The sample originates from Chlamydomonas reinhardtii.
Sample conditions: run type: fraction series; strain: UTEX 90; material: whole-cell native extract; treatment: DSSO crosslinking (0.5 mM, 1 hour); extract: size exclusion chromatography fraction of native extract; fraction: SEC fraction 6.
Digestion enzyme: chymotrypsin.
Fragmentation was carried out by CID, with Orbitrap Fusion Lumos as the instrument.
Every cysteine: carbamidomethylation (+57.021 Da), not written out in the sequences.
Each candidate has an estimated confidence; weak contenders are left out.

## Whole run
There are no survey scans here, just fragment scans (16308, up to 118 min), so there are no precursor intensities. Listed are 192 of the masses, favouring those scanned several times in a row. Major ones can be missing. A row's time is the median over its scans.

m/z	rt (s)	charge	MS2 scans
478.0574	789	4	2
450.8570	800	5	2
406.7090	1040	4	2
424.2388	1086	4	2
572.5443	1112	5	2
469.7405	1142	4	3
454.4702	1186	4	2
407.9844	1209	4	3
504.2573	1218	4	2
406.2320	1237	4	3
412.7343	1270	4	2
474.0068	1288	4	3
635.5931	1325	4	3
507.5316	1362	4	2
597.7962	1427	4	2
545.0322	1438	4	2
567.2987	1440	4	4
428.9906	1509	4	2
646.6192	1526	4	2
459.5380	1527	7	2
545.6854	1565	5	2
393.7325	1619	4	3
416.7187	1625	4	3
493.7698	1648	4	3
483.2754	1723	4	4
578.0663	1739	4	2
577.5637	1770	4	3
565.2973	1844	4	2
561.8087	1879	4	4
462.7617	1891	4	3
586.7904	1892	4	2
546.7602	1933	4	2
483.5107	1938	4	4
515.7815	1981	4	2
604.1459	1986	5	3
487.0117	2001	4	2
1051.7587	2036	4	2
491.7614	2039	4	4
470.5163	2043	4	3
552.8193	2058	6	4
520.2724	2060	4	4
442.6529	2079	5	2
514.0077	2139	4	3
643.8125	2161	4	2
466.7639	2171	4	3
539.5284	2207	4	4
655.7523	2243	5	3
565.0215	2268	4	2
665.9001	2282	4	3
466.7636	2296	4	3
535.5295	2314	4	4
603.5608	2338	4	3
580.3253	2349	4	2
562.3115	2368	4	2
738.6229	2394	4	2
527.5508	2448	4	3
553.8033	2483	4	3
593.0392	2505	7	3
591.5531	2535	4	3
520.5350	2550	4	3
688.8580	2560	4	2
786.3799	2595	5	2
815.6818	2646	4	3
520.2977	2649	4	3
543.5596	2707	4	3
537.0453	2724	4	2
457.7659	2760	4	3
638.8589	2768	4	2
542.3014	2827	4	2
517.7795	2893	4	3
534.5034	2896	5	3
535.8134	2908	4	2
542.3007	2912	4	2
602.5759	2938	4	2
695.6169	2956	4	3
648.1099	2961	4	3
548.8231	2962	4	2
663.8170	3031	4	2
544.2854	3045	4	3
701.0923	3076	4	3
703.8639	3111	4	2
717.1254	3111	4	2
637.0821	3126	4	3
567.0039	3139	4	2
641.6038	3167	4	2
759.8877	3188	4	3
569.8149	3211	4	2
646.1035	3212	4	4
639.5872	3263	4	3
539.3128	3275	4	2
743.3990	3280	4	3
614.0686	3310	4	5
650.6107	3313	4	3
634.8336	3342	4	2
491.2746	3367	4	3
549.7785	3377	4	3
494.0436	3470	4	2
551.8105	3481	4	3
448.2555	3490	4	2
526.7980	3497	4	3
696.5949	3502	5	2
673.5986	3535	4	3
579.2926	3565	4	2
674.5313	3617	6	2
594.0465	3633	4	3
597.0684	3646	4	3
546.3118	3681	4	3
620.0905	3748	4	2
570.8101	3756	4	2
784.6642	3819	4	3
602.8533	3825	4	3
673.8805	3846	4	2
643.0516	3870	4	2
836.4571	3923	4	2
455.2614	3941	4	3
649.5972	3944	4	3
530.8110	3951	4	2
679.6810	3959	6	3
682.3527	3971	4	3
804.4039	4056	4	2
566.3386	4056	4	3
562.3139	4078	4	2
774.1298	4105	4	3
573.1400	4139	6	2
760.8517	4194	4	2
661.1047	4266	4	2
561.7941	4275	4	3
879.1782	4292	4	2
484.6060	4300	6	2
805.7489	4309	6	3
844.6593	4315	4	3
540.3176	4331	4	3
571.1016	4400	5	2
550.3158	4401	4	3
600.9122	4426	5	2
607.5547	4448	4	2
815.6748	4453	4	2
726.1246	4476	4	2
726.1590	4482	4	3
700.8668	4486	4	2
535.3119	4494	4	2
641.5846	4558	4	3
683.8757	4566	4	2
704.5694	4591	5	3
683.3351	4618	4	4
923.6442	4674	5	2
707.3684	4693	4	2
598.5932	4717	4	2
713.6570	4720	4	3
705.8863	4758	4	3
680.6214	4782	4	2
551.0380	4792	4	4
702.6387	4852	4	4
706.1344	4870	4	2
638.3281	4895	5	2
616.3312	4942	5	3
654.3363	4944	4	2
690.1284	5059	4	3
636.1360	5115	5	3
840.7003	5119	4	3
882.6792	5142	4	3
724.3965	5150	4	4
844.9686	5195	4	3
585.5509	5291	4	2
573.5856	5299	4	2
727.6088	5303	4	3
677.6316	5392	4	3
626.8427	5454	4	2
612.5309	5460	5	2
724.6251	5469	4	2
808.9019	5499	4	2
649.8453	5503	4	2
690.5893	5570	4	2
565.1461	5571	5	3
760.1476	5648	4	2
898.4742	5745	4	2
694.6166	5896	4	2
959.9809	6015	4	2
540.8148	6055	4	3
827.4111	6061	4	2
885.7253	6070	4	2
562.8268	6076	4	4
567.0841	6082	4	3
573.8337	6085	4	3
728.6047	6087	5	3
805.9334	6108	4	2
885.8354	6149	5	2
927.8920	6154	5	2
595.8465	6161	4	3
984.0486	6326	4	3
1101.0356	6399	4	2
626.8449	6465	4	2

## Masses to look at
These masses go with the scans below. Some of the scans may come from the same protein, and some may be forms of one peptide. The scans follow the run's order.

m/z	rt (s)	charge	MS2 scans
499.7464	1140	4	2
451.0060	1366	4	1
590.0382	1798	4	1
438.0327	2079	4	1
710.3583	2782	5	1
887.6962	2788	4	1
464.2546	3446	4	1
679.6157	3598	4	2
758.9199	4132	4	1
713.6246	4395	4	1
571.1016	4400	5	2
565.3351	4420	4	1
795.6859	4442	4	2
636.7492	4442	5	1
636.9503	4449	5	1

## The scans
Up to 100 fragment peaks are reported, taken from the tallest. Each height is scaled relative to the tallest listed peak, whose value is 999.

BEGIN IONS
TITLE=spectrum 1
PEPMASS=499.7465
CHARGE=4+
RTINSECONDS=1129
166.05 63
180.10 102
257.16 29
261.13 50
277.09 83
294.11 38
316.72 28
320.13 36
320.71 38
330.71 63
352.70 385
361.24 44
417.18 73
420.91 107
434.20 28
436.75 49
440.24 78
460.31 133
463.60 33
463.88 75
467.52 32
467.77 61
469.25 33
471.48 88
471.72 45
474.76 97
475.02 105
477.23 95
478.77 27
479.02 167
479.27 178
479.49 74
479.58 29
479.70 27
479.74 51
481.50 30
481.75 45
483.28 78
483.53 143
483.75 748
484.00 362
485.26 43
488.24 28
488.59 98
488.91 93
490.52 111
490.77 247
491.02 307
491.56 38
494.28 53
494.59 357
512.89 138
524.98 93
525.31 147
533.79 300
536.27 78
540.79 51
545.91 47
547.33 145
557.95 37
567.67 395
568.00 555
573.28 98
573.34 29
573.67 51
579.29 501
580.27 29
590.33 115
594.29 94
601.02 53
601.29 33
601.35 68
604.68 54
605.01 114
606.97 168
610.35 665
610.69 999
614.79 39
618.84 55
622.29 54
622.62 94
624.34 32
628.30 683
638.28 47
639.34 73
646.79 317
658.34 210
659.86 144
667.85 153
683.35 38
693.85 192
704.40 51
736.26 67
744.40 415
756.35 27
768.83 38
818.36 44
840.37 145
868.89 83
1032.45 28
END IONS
Rank 1: IM(ox)EACDKRSGQPM(ox)VTKL
Reliability: 99%
Fragment annotation: p-CH4SO 4+ 483.75; y16 3+ 628.30; y15 3+ 579.29; y6 2+ 352.70; p-CH4SO 4+ iso1 484.00; b11 2+ 646.79; b13 3+ 512.89; y4 460.31; y11 3+ 420.91; b16 3+ iso1 622.62; y16 4+ 471.48; b15 2+ 868.89; y14 3+ 536.27; b12 3+ 463.88; b6 736.26; b16 3+ 622.29; y6 704.40; b2 261.13; b11-NH3 2+ 638.28; b14 3+ 545.91; y16 4+ iso1 471.72; b14 2+ 818.36; y3 361.24; y6-CH4SO 2+ 320.71; b13 2+ 768.83

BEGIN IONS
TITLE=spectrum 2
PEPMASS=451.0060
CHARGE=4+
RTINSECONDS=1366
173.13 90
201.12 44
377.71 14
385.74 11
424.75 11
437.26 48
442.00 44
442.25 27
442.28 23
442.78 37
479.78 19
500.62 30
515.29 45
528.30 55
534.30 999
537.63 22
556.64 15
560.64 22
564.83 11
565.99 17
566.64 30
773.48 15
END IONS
Rank 1: SITGRGTVATGRVERGAL
Reliability: 90%
Fragment annotation: y16 3+ 534.30; a2 173.13; b5 515.29; b2 201.12; y15 3+ 500.62; y9 2+ 479.78; b8-H2O 2+ 377.71; y11 2+ 564.83

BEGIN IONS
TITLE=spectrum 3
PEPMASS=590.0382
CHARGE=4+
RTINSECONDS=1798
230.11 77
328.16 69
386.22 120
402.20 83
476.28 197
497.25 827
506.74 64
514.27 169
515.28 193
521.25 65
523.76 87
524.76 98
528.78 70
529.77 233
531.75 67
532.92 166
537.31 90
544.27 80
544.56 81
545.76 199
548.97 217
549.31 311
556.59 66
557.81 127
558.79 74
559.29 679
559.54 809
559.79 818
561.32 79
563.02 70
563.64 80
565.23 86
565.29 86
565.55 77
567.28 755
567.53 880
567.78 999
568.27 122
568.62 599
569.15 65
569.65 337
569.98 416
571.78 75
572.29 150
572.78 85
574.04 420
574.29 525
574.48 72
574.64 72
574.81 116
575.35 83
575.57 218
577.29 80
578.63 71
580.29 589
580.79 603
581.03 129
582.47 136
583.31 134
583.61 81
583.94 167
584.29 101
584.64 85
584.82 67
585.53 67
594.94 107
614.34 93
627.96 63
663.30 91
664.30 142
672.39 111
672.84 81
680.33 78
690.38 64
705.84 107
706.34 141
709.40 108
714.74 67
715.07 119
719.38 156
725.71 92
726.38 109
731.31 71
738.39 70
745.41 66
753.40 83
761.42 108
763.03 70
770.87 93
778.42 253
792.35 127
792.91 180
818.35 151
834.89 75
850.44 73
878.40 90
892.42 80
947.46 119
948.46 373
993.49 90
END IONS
Rank 1: RAM(ox)KVSEEDSKGFDADVSTRL
Reliability: 90%
Fragment annotation: p-CH4SO 4+ iso1 574.29; p-CH4SO 4+ 574.04; y4 476.28; b14 3+ 532.92; y13 2+ iso1 706.34; b8 947.46; y7 761.42; y13 2+ 705.84; b16 3+ 594.94; y16 2+ 878.40; y5 575.35; y15 2+ 834.89; b9 2+ 531.75; p-H2O 4+ 585.53; b15 3+ 556.59; y6 690.38; b17 3+ 627.96

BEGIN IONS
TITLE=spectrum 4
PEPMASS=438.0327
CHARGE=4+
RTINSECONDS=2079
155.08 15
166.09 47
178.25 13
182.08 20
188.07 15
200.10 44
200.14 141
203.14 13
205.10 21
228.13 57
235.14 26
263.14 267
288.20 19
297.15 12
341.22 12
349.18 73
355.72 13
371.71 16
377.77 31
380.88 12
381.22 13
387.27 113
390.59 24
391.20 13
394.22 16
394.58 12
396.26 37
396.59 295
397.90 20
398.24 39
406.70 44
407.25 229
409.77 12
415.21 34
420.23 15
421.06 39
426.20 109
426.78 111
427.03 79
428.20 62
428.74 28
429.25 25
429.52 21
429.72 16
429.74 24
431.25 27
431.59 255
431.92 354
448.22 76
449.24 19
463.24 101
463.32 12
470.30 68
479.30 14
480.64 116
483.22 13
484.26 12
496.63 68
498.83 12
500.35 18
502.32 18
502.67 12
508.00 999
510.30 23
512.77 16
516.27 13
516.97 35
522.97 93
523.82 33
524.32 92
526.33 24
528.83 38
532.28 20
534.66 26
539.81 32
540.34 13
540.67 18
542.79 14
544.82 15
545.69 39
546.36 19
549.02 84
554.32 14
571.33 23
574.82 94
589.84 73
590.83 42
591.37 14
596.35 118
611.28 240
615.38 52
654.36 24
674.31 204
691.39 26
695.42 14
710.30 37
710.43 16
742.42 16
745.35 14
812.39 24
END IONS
Rank 1: NIIVKNAIEKRPKLL
Reliability: 80%
Fragment annotation: y13 3+ 508.00; a2 200.14; y12 3+ 470.30; b2 228.13; y14 3+ 545.69; y6 2+ 377.77; y10 2+ 591.37; b3 341.22; y10 3+ 394.58; y8 2+ 498.83

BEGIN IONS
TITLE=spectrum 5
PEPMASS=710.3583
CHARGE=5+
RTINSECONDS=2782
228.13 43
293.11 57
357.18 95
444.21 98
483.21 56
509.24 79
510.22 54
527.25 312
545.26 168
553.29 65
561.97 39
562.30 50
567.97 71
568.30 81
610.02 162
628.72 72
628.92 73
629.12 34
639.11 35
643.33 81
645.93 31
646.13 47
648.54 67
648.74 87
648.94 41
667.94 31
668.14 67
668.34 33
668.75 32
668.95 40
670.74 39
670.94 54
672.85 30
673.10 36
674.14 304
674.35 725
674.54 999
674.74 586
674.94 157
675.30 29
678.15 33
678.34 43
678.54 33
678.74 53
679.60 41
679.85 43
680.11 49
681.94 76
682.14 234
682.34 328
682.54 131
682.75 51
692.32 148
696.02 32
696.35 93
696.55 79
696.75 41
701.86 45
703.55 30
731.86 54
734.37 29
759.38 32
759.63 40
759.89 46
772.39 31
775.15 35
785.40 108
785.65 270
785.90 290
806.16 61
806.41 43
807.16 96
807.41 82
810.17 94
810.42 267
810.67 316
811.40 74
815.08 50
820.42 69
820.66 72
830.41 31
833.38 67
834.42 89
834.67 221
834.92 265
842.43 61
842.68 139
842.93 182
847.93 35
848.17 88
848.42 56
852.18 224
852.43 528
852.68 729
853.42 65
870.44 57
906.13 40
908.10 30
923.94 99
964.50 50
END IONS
Rank 1: AAAGGSVGKKYDEIDSAPEEKARGITINTAHVEY
Reliability: 60%
Fragment annotation: b14 2+ 674.35; y32 5+ iso2 682.34; y32 5+ iso1 682.14; y15-NH3 2+ 842.93; y32 5+ iso3 682.54; b19 2+ 923.94; b25 3+ 834.42; y17 3+ 643.33; y15 3+ iso1 568.30; y32 5+ 681.94; y15 3+ 567.97; y7 833.38; y23 3+ 853.42; b12 2+ 553.29; y2-H2O 293.11; b15 2+ 731.86; y17 2+ 964.50; y22 3+ 815.08; y19 3+ 696.02; y20 3+ 734.37

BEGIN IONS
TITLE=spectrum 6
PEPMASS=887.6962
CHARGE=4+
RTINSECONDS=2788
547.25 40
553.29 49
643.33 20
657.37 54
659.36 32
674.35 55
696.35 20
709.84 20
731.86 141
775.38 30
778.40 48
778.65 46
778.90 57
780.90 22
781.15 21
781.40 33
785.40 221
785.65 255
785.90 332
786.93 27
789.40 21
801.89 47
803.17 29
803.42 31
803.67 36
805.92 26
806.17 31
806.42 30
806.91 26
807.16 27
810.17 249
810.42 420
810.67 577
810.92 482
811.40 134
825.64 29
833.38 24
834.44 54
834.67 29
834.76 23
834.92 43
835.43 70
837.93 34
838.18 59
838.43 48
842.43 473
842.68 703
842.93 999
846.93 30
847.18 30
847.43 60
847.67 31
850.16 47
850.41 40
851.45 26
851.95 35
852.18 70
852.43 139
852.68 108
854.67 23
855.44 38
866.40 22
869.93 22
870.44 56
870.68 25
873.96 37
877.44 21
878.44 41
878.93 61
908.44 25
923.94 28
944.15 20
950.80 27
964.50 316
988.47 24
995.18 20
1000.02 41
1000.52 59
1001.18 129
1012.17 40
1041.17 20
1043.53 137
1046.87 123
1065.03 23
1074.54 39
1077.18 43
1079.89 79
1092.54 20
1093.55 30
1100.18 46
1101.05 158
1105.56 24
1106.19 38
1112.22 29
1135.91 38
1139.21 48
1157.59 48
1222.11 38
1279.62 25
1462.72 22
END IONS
Rank 1: AAAGGSVGKKYDEIDSAPEEKARGITINTAHVEY
Reliability: 99%
Fragment annotation: y15-NH3 2+ 842.93; y17 2+ 964.50; y20 2+ 1101.05; b15 2+ 731.86; y32 4+ iso1 852.43; y19 2+ 1043.53; b30 3+ 1001.18; b31 3+ 1046.87; y32 4+ iso2 852.68; b32 3+ 1079.89; y32 4+ 852.18; y18 2+ iso1 1000.52; b14 2+ 674.35; b12 2+ 553.29; y21 2+ 1157.59; b17-H2O 2+ 801.89; y18 2+ 1000.02; y4 547.25; y27 3+ 1012.17; y32 3+ 1135.91; y22 2+ 1222.11; y15 2+ iso1 851.95; b16 2+ 775.38; y31 3+ 1112.22; b19 2+ 923.94; y14 2+ 786.93; y15 2+ 851.45; y23 2+ 1279.62; b12 1105.56; b20 2+ 988.47; y7 833.38; b15 1462.72; y20-NH3 2+ 1092.54; y17 3+ 643.33

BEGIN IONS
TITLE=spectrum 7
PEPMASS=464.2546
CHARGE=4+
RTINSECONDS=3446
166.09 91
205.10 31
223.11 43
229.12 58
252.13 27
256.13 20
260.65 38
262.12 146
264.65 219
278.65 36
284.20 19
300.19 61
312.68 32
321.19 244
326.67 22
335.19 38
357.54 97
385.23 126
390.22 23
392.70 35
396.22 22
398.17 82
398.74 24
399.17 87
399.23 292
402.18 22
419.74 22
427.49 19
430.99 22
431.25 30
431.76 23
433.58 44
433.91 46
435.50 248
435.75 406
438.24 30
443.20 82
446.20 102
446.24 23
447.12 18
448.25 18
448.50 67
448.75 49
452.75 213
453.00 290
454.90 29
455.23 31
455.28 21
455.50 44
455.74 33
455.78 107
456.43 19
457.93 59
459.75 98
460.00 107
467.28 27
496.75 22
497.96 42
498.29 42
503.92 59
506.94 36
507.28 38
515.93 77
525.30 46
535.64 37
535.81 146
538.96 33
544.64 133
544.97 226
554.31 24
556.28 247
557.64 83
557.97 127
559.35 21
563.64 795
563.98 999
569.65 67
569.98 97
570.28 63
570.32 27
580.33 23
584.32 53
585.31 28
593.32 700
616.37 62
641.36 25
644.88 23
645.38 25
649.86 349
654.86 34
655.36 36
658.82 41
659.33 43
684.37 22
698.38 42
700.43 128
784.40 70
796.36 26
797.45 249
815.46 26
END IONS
Rank 1: DGRNILDHAKLREIGF
Reliability: 99%
Fragment annotation: b15 3+ iso1 563.98; b15 3+ 563.64; y10 2+ 593.32; y15 4+ iso1 435.75; y11 2+ 649.86; y15 4+ 435.50; b5 556.28; b14 3+ iso1 544.97; y9 2+ 535.81; b14 3+ 544.64; p-NH3 4+ 460.00; p-H2O 4+ 459.75; y9 3+ 357.54; y1 166.09; b4 443.20; b7 784.40; y10-H2O 2+ 584.32; y11 3+ iso1 433.91; y11 3+ 433.58; y2 223.11; b6 2+ 335.19; b13 3+ iso1 507.28; b5 2+ 278.65; b13 3+ 506.94; b7 2+ 392.70; y2-H2O 205.10; y8 2+ 467.28; y7 2+ 431.76; y15 3+ 580.33; b6-NH3 2+ 326.67; b9 2+ 496.75

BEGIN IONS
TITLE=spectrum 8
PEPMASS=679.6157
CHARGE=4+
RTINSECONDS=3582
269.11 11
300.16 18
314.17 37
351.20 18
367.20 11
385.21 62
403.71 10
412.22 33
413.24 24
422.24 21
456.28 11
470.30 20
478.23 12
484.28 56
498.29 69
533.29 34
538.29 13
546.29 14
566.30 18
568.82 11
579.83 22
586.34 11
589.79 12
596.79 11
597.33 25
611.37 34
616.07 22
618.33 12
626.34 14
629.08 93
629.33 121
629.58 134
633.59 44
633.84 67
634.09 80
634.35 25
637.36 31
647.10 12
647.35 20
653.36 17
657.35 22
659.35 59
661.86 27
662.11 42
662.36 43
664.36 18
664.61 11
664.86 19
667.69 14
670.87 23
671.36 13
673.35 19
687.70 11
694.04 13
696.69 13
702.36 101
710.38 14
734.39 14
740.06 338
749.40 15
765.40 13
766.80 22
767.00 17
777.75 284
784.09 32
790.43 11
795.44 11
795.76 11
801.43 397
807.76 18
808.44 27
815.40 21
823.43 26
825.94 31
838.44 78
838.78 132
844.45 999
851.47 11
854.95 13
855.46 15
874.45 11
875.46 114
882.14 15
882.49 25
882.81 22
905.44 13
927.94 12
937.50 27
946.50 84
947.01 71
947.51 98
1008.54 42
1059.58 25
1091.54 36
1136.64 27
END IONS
Rank 1: ALEALIENPKTQRGENKWVDKIY
Reliability: 99%
Fragment annotation: y21 3+ 844.45; y20 3+ 801.43; y18 3+ 740.06; y19 3+ 777.75; y17 3+ 702.36; b17 2+ iso1 947.51; y21 4+ iso2 634.09; b17 2+ 947.01; b5 498.29; y21 4+ iso1 633.84; b4 385.21; y16 3+ 659.35; y21 4+ 633.59; y22 4+ iso2 662.36; y22 4+ iso1 662.11; b3 314.17; b6 611.37; y8 2+ 533.29; y6 2+ 412.22; y5 637.36; b15 2+ 825.94; y22 4+ 661.86; y6 823.43; a5 470.30; b21 3+ 807.76; y22 3+ 882.14; y13 3+ 546.29; y4 538.29; b16-NH3 2+ 874.45; b4-H2O 367.20; internal VDKI 456.28; y6-NH3 2+ 403.71

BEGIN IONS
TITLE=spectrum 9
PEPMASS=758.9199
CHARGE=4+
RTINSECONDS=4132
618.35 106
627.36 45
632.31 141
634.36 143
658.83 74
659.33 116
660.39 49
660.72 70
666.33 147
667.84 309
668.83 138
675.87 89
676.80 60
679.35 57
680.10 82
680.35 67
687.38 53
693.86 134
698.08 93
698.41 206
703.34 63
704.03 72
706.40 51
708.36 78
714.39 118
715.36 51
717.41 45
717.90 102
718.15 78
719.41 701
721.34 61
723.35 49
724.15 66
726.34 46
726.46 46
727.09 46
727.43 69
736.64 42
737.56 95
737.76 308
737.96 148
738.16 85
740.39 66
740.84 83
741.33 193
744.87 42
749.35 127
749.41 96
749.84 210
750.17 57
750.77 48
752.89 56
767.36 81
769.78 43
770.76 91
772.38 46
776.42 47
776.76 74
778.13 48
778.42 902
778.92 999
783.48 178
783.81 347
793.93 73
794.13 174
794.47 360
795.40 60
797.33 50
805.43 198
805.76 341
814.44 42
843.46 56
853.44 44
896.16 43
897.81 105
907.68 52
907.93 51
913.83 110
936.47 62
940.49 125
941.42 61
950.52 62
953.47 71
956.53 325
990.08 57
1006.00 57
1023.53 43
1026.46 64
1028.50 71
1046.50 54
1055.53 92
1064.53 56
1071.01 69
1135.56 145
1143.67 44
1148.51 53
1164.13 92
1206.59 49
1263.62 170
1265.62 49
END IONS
Rank 1: GVKANHVPVIAQLRPGIVELSSGADTEKF
Reliability: 65%
Fragment annotation: b28 3+ 956.53; b20 3+ iso1 698.41; y7-H2O 749.35; b27 3+ 913.83; b20 3+ 698.08; y22 2+ 1164.13; y7 767.36; y22 3+ iso1 776.76; b19 3+ iso1 660.72; b21 3+ iso1 727.43; y9 941.42; b19 2+ 990.08; b7 706.40; b19 3+ 660.39; y22 3+ 776.42; b21 3+ 727.09; y16 2+ 853.44

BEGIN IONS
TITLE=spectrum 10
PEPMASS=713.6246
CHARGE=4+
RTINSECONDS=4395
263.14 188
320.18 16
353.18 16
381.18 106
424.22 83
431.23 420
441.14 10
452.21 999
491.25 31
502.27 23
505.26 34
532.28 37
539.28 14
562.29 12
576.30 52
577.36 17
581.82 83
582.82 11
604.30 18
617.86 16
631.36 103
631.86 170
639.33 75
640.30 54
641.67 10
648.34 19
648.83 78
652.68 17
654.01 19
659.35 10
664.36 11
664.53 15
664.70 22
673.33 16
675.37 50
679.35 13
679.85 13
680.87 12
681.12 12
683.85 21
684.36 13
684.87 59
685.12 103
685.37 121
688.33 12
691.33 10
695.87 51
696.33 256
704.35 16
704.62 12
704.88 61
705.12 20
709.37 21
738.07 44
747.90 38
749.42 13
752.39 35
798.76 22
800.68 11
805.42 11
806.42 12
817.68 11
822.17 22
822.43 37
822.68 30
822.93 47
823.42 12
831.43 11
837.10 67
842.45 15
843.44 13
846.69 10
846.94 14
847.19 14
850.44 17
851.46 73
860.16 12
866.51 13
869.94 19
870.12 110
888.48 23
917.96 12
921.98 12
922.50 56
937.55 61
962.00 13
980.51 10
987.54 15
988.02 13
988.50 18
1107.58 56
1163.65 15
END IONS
Rank 1: DKVDELTKALEDKGVRVVTDTRSNY
Reliability: 90%
Fragment annotation: y24 4+ iso2 685.37; y23 3+ 870.12; y24 4+ iso1 685.12; y22 3+ 837.10; y24 4+ 684.87; y5 640.30; b20 3+ 738.07; y13 2+ 747.90; y21 3+ 798.76; y12 2+ 683.85; p-NH3 4+ 709.37; y15 2+ 869.94; y18 3+ 684.36; y17 2+ 962.00; b12 2+ iso1 679.85; b12 2+ 679.35; y16-NH3 2+ 917.96; y14 2+ 805.42; y17 3+ 641.67

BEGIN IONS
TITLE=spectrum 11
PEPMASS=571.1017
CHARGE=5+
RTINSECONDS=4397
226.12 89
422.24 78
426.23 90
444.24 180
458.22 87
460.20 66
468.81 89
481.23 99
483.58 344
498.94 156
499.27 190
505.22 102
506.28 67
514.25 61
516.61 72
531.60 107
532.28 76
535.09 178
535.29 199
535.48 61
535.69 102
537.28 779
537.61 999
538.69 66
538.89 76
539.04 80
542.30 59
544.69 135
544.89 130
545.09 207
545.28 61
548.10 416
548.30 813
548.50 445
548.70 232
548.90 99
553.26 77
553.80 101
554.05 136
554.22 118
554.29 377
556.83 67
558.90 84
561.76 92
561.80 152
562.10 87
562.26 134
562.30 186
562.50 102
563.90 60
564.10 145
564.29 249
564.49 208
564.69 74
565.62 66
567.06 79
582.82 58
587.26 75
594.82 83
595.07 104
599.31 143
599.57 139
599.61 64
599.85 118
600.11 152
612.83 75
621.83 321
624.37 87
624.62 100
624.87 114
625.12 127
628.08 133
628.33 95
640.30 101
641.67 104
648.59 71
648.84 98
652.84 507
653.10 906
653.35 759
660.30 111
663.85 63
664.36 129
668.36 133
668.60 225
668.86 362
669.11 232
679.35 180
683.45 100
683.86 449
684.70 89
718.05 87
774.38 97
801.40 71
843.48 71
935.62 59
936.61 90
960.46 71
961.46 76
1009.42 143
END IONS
Same neutral mass as scan 10, in a different charge state and at about the same time. Recurring here: that scan's b12 2+, y5, y12 2+ and y17 3+.
Rank 1: DKVDELTKALEDKGVRVVTDTRSNY
Reliability: 90%
Fragment annotation: y14 3+ iso1 537.61; y24 5+ iso1 548.30; y14 3+ 537.28; y12 2+ 683.86; y24 5+ iso2 548.50; y24 5+ 548.10; b11 2+ 621.83; y24 5+ iso3 548.70; y13 3+ iso1 499.27; b12 2+ 679.35; y13 3+ 498.94; y17 3+ 641.67; y5 640.30; b2-H2O 226.12; y19 3+ 718.05; b4 458.22; b5 587.26; b11-H2O 2+ 612.83; b7 801.40

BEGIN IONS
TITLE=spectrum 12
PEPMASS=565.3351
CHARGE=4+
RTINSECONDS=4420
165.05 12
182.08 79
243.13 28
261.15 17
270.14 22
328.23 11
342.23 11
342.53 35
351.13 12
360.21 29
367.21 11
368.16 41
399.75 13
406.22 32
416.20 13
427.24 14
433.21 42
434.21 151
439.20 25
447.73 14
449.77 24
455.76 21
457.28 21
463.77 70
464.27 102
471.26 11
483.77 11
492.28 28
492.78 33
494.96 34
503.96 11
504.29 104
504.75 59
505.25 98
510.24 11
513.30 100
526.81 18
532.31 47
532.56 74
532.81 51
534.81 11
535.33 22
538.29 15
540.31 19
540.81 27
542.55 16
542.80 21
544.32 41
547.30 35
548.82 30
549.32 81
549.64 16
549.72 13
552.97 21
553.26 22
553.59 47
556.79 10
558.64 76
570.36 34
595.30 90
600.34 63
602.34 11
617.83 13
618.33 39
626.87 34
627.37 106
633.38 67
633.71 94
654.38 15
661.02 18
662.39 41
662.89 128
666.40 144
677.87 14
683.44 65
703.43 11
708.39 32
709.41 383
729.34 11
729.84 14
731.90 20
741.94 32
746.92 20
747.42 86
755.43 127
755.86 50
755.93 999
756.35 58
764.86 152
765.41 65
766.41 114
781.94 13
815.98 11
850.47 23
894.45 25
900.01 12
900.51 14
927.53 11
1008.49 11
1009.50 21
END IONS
Rank 1: unknown

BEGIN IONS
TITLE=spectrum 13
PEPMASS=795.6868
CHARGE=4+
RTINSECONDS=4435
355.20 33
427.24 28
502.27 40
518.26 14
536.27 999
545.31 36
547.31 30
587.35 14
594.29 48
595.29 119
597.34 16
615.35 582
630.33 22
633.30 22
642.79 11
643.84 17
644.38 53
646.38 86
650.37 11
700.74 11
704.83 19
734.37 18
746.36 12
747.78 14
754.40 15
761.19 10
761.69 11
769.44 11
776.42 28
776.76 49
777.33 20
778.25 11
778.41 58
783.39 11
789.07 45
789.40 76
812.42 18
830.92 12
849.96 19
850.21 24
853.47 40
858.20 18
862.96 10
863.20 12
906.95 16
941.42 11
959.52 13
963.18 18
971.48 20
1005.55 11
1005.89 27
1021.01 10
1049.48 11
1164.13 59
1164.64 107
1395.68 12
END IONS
Rank 1: FGVKANHVPVIAQLRPGIVELSSGADTEKF
Reliability: 60%
Fragment annotation: y22 2+ iso1 1164.64; y22 2+ 1164.13; y22 3+ iso1 776.76; b8 853.47; y22 3+ 776.42; b8 2+ 427.24; b29 3+ iso1 1005.89; y12-NH3 2+ 633.30; b7 754.40; y27 3+ 959.52; y9 941.42; b29 3+ 1005.55

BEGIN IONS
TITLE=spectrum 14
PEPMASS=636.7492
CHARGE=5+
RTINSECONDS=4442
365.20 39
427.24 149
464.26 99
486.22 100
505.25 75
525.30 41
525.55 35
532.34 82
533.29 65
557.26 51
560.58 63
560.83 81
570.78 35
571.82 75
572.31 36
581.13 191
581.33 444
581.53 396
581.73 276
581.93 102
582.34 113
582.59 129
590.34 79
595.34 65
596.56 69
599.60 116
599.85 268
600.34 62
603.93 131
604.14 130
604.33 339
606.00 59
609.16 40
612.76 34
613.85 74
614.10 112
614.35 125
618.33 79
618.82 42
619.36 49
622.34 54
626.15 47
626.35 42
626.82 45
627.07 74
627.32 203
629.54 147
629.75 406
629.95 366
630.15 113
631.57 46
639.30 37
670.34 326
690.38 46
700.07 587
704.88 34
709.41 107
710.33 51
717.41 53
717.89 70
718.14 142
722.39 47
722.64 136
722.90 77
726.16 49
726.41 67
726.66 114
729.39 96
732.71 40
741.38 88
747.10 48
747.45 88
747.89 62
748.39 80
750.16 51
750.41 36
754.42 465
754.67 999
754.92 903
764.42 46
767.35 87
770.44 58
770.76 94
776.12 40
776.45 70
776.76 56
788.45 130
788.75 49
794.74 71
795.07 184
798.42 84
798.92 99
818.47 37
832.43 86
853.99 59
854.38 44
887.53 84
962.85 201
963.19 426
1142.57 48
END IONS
Rank 1: FGVKANHVPVIAQLRPGIVELSSGADTEKF
Reliability: 90%
Fragment annotation: b28 3+ iso1 963.19; b28 3+ 962.85; b8 2+ 427.24; b20 3+ 709.41; y7 767.35; y6 710.33; b21 3+ 747.10; y8 854.38; b10 2+ 525.30; b22 3+ 776.12; y5 639.30

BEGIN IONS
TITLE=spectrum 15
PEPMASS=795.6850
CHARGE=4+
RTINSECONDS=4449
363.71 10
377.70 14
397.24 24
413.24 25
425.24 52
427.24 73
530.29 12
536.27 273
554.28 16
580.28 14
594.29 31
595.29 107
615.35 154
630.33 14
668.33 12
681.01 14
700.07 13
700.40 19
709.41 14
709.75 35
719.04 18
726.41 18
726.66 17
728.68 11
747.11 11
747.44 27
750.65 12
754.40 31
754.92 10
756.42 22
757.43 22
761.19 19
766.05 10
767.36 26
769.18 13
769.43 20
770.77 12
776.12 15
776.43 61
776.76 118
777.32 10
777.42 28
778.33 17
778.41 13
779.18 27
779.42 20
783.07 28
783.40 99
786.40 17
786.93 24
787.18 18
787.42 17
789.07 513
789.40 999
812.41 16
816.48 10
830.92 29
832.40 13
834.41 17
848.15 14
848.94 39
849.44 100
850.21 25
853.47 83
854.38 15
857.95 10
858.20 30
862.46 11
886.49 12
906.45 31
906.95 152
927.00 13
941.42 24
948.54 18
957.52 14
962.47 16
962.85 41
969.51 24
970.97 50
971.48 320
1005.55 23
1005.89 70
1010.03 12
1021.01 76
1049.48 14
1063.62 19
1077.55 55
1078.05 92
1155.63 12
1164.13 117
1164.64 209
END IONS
The same neutral mass as scan 14, at another charge and at about the same time. Recurring here: that scan's b8 2+, b20 3+, b21 3+, b22 3+, b28 3+, y7 and y8.
Rank 1: FGVKANHVPVIAQLRPGIVELSSGADTEKF
Reliability: 90%
Fragment annotation: y22 2+ iso1 1164.64; y22 3+ iso1 776.76; y22 2+ 1164.13; b8 853.47; b8 2+ 427.24; b29 3+ iso1 1005.89; y22 3+ 776.43; b28 3+ 962.85; b7 754.40; b21 3+ iso1 747.44; y7 767.36; y9 941.42; b29 3+ 1005.55; b20 2+ 1063.62; y8 854.38; b22 3+ 776.12; b7 2+ 377.70; b20 3+ 709.41; y22-NH3 2+ 1155.63; b21 3+ 747.11

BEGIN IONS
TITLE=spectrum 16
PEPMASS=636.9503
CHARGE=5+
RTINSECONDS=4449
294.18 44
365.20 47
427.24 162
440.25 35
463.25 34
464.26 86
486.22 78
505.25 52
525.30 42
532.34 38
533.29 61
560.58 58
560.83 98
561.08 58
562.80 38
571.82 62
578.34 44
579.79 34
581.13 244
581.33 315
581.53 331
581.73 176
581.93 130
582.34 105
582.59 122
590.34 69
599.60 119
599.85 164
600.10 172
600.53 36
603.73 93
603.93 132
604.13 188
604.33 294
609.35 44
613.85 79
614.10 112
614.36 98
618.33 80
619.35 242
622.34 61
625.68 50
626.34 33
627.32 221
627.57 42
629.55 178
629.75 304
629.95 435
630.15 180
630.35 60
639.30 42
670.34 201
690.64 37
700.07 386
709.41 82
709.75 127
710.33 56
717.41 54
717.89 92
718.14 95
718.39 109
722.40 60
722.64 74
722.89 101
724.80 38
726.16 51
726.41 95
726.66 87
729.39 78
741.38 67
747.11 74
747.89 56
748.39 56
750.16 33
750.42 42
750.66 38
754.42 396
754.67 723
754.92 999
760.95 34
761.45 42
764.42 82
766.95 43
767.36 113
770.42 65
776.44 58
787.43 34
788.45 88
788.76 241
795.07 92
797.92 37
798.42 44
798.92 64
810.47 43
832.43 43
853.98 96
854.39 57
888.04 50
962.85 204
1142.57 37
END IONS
Rank 1: FGVKANHVPVIAQLRPGIVELSSGADTEKF at M+1
Reliability: 85%
Fragment annotation: b28 3+ 962.85; b8 2+ 427.24; b20 3+ iso1 709.75; y7 767.36; b20 3+ 709.41; b21 3+ 747.11; y8 854.39; y6 710.33; y2 294.18; b10 2+ 525.30; y5 639.30

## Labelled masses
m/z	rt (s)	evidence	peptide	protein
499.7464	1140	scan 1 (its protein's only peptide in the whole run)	IM(ox)EACDKRSGQPM(ox)VTKL	rps7 (rests on one peptide)
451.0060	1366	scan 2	SITGRGTVATGRVERGAL	tufA
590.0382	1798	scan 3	RAM(ox)KVSEEDSKGFDADVSTRL	Mg-protoporphyrin IX chelatase (A8I531)
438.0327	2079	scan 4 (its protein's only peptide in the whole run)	NIIVKNAIEKRPKLL (uncertain)	rpoC1B, if the peptide is right (rests on one peptide)
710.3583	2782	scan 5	AAAGGSVGKKYDEIDSAPEEKARGITINTAHVEY (uncertain)	tufA, if the peptide is right
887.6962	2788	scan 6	AAAGGSVGKKYDEIDSAPEEKARGITINTAHVEY	tufA
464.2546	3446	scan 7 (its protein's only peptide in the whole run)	DGRNILDHAKLREIGF	UDP-glucose 6-dehydrogenase (A8J914) (rests on one peptide)
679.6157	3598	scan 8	ALEALIENPKTQRGENKWVDKIY	tufA
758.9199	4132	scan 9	GVKANHVPVIAQLRPGIVELSSGADTEKF (uncertain)	ATP synthase F1 complex delta/epsilon subunit N-terminal domain-containing protein (A8J9X1), if the peptide is right
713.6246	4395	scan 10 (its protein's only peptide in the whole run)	DKVDELTKALEDKGVRVVTDTRSNY	proline--tRNA ligase (A0A2K3D9Q8) (rests on one peptide)
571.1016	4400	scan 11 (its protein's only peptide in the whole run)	DKVDELTKALEDKGVRVVTDTRSNY	proline--tRNA ligase (A0A2K3D9Q8) (rests on one peptide)
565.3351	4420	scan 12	no label	-
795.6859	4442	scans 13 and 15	FGVKANHVPVIAQLRPGIVELSSGADTEKF	ATP synthase F1 complex delta/epsilon subunit N-terminal domain-containing protein (A8J9X1)
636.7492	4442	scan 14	FGVKANHVPVIAQLRPGIVELSSGADTEKF	ATP synthase F1 complex delta/epsilon subunit N-terminal domain-containing protein (A8J9X1)
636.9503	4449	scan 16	FGVKANHVPVIAQLRPGIVELSSGADTEKF at M+1	ATP synthase F1 complex delta/epsilon subunit N-terminal domain-containing protein (A8J9X1)

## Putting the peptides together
- Scans 2, 6 and 8: 3 peptides of Elongation factor Tu, chloroplastic (tufA, P17746). These scans cover residues 37-70, 178-200 and 230-247 of its 418 residues. Scan 5 may belong here too.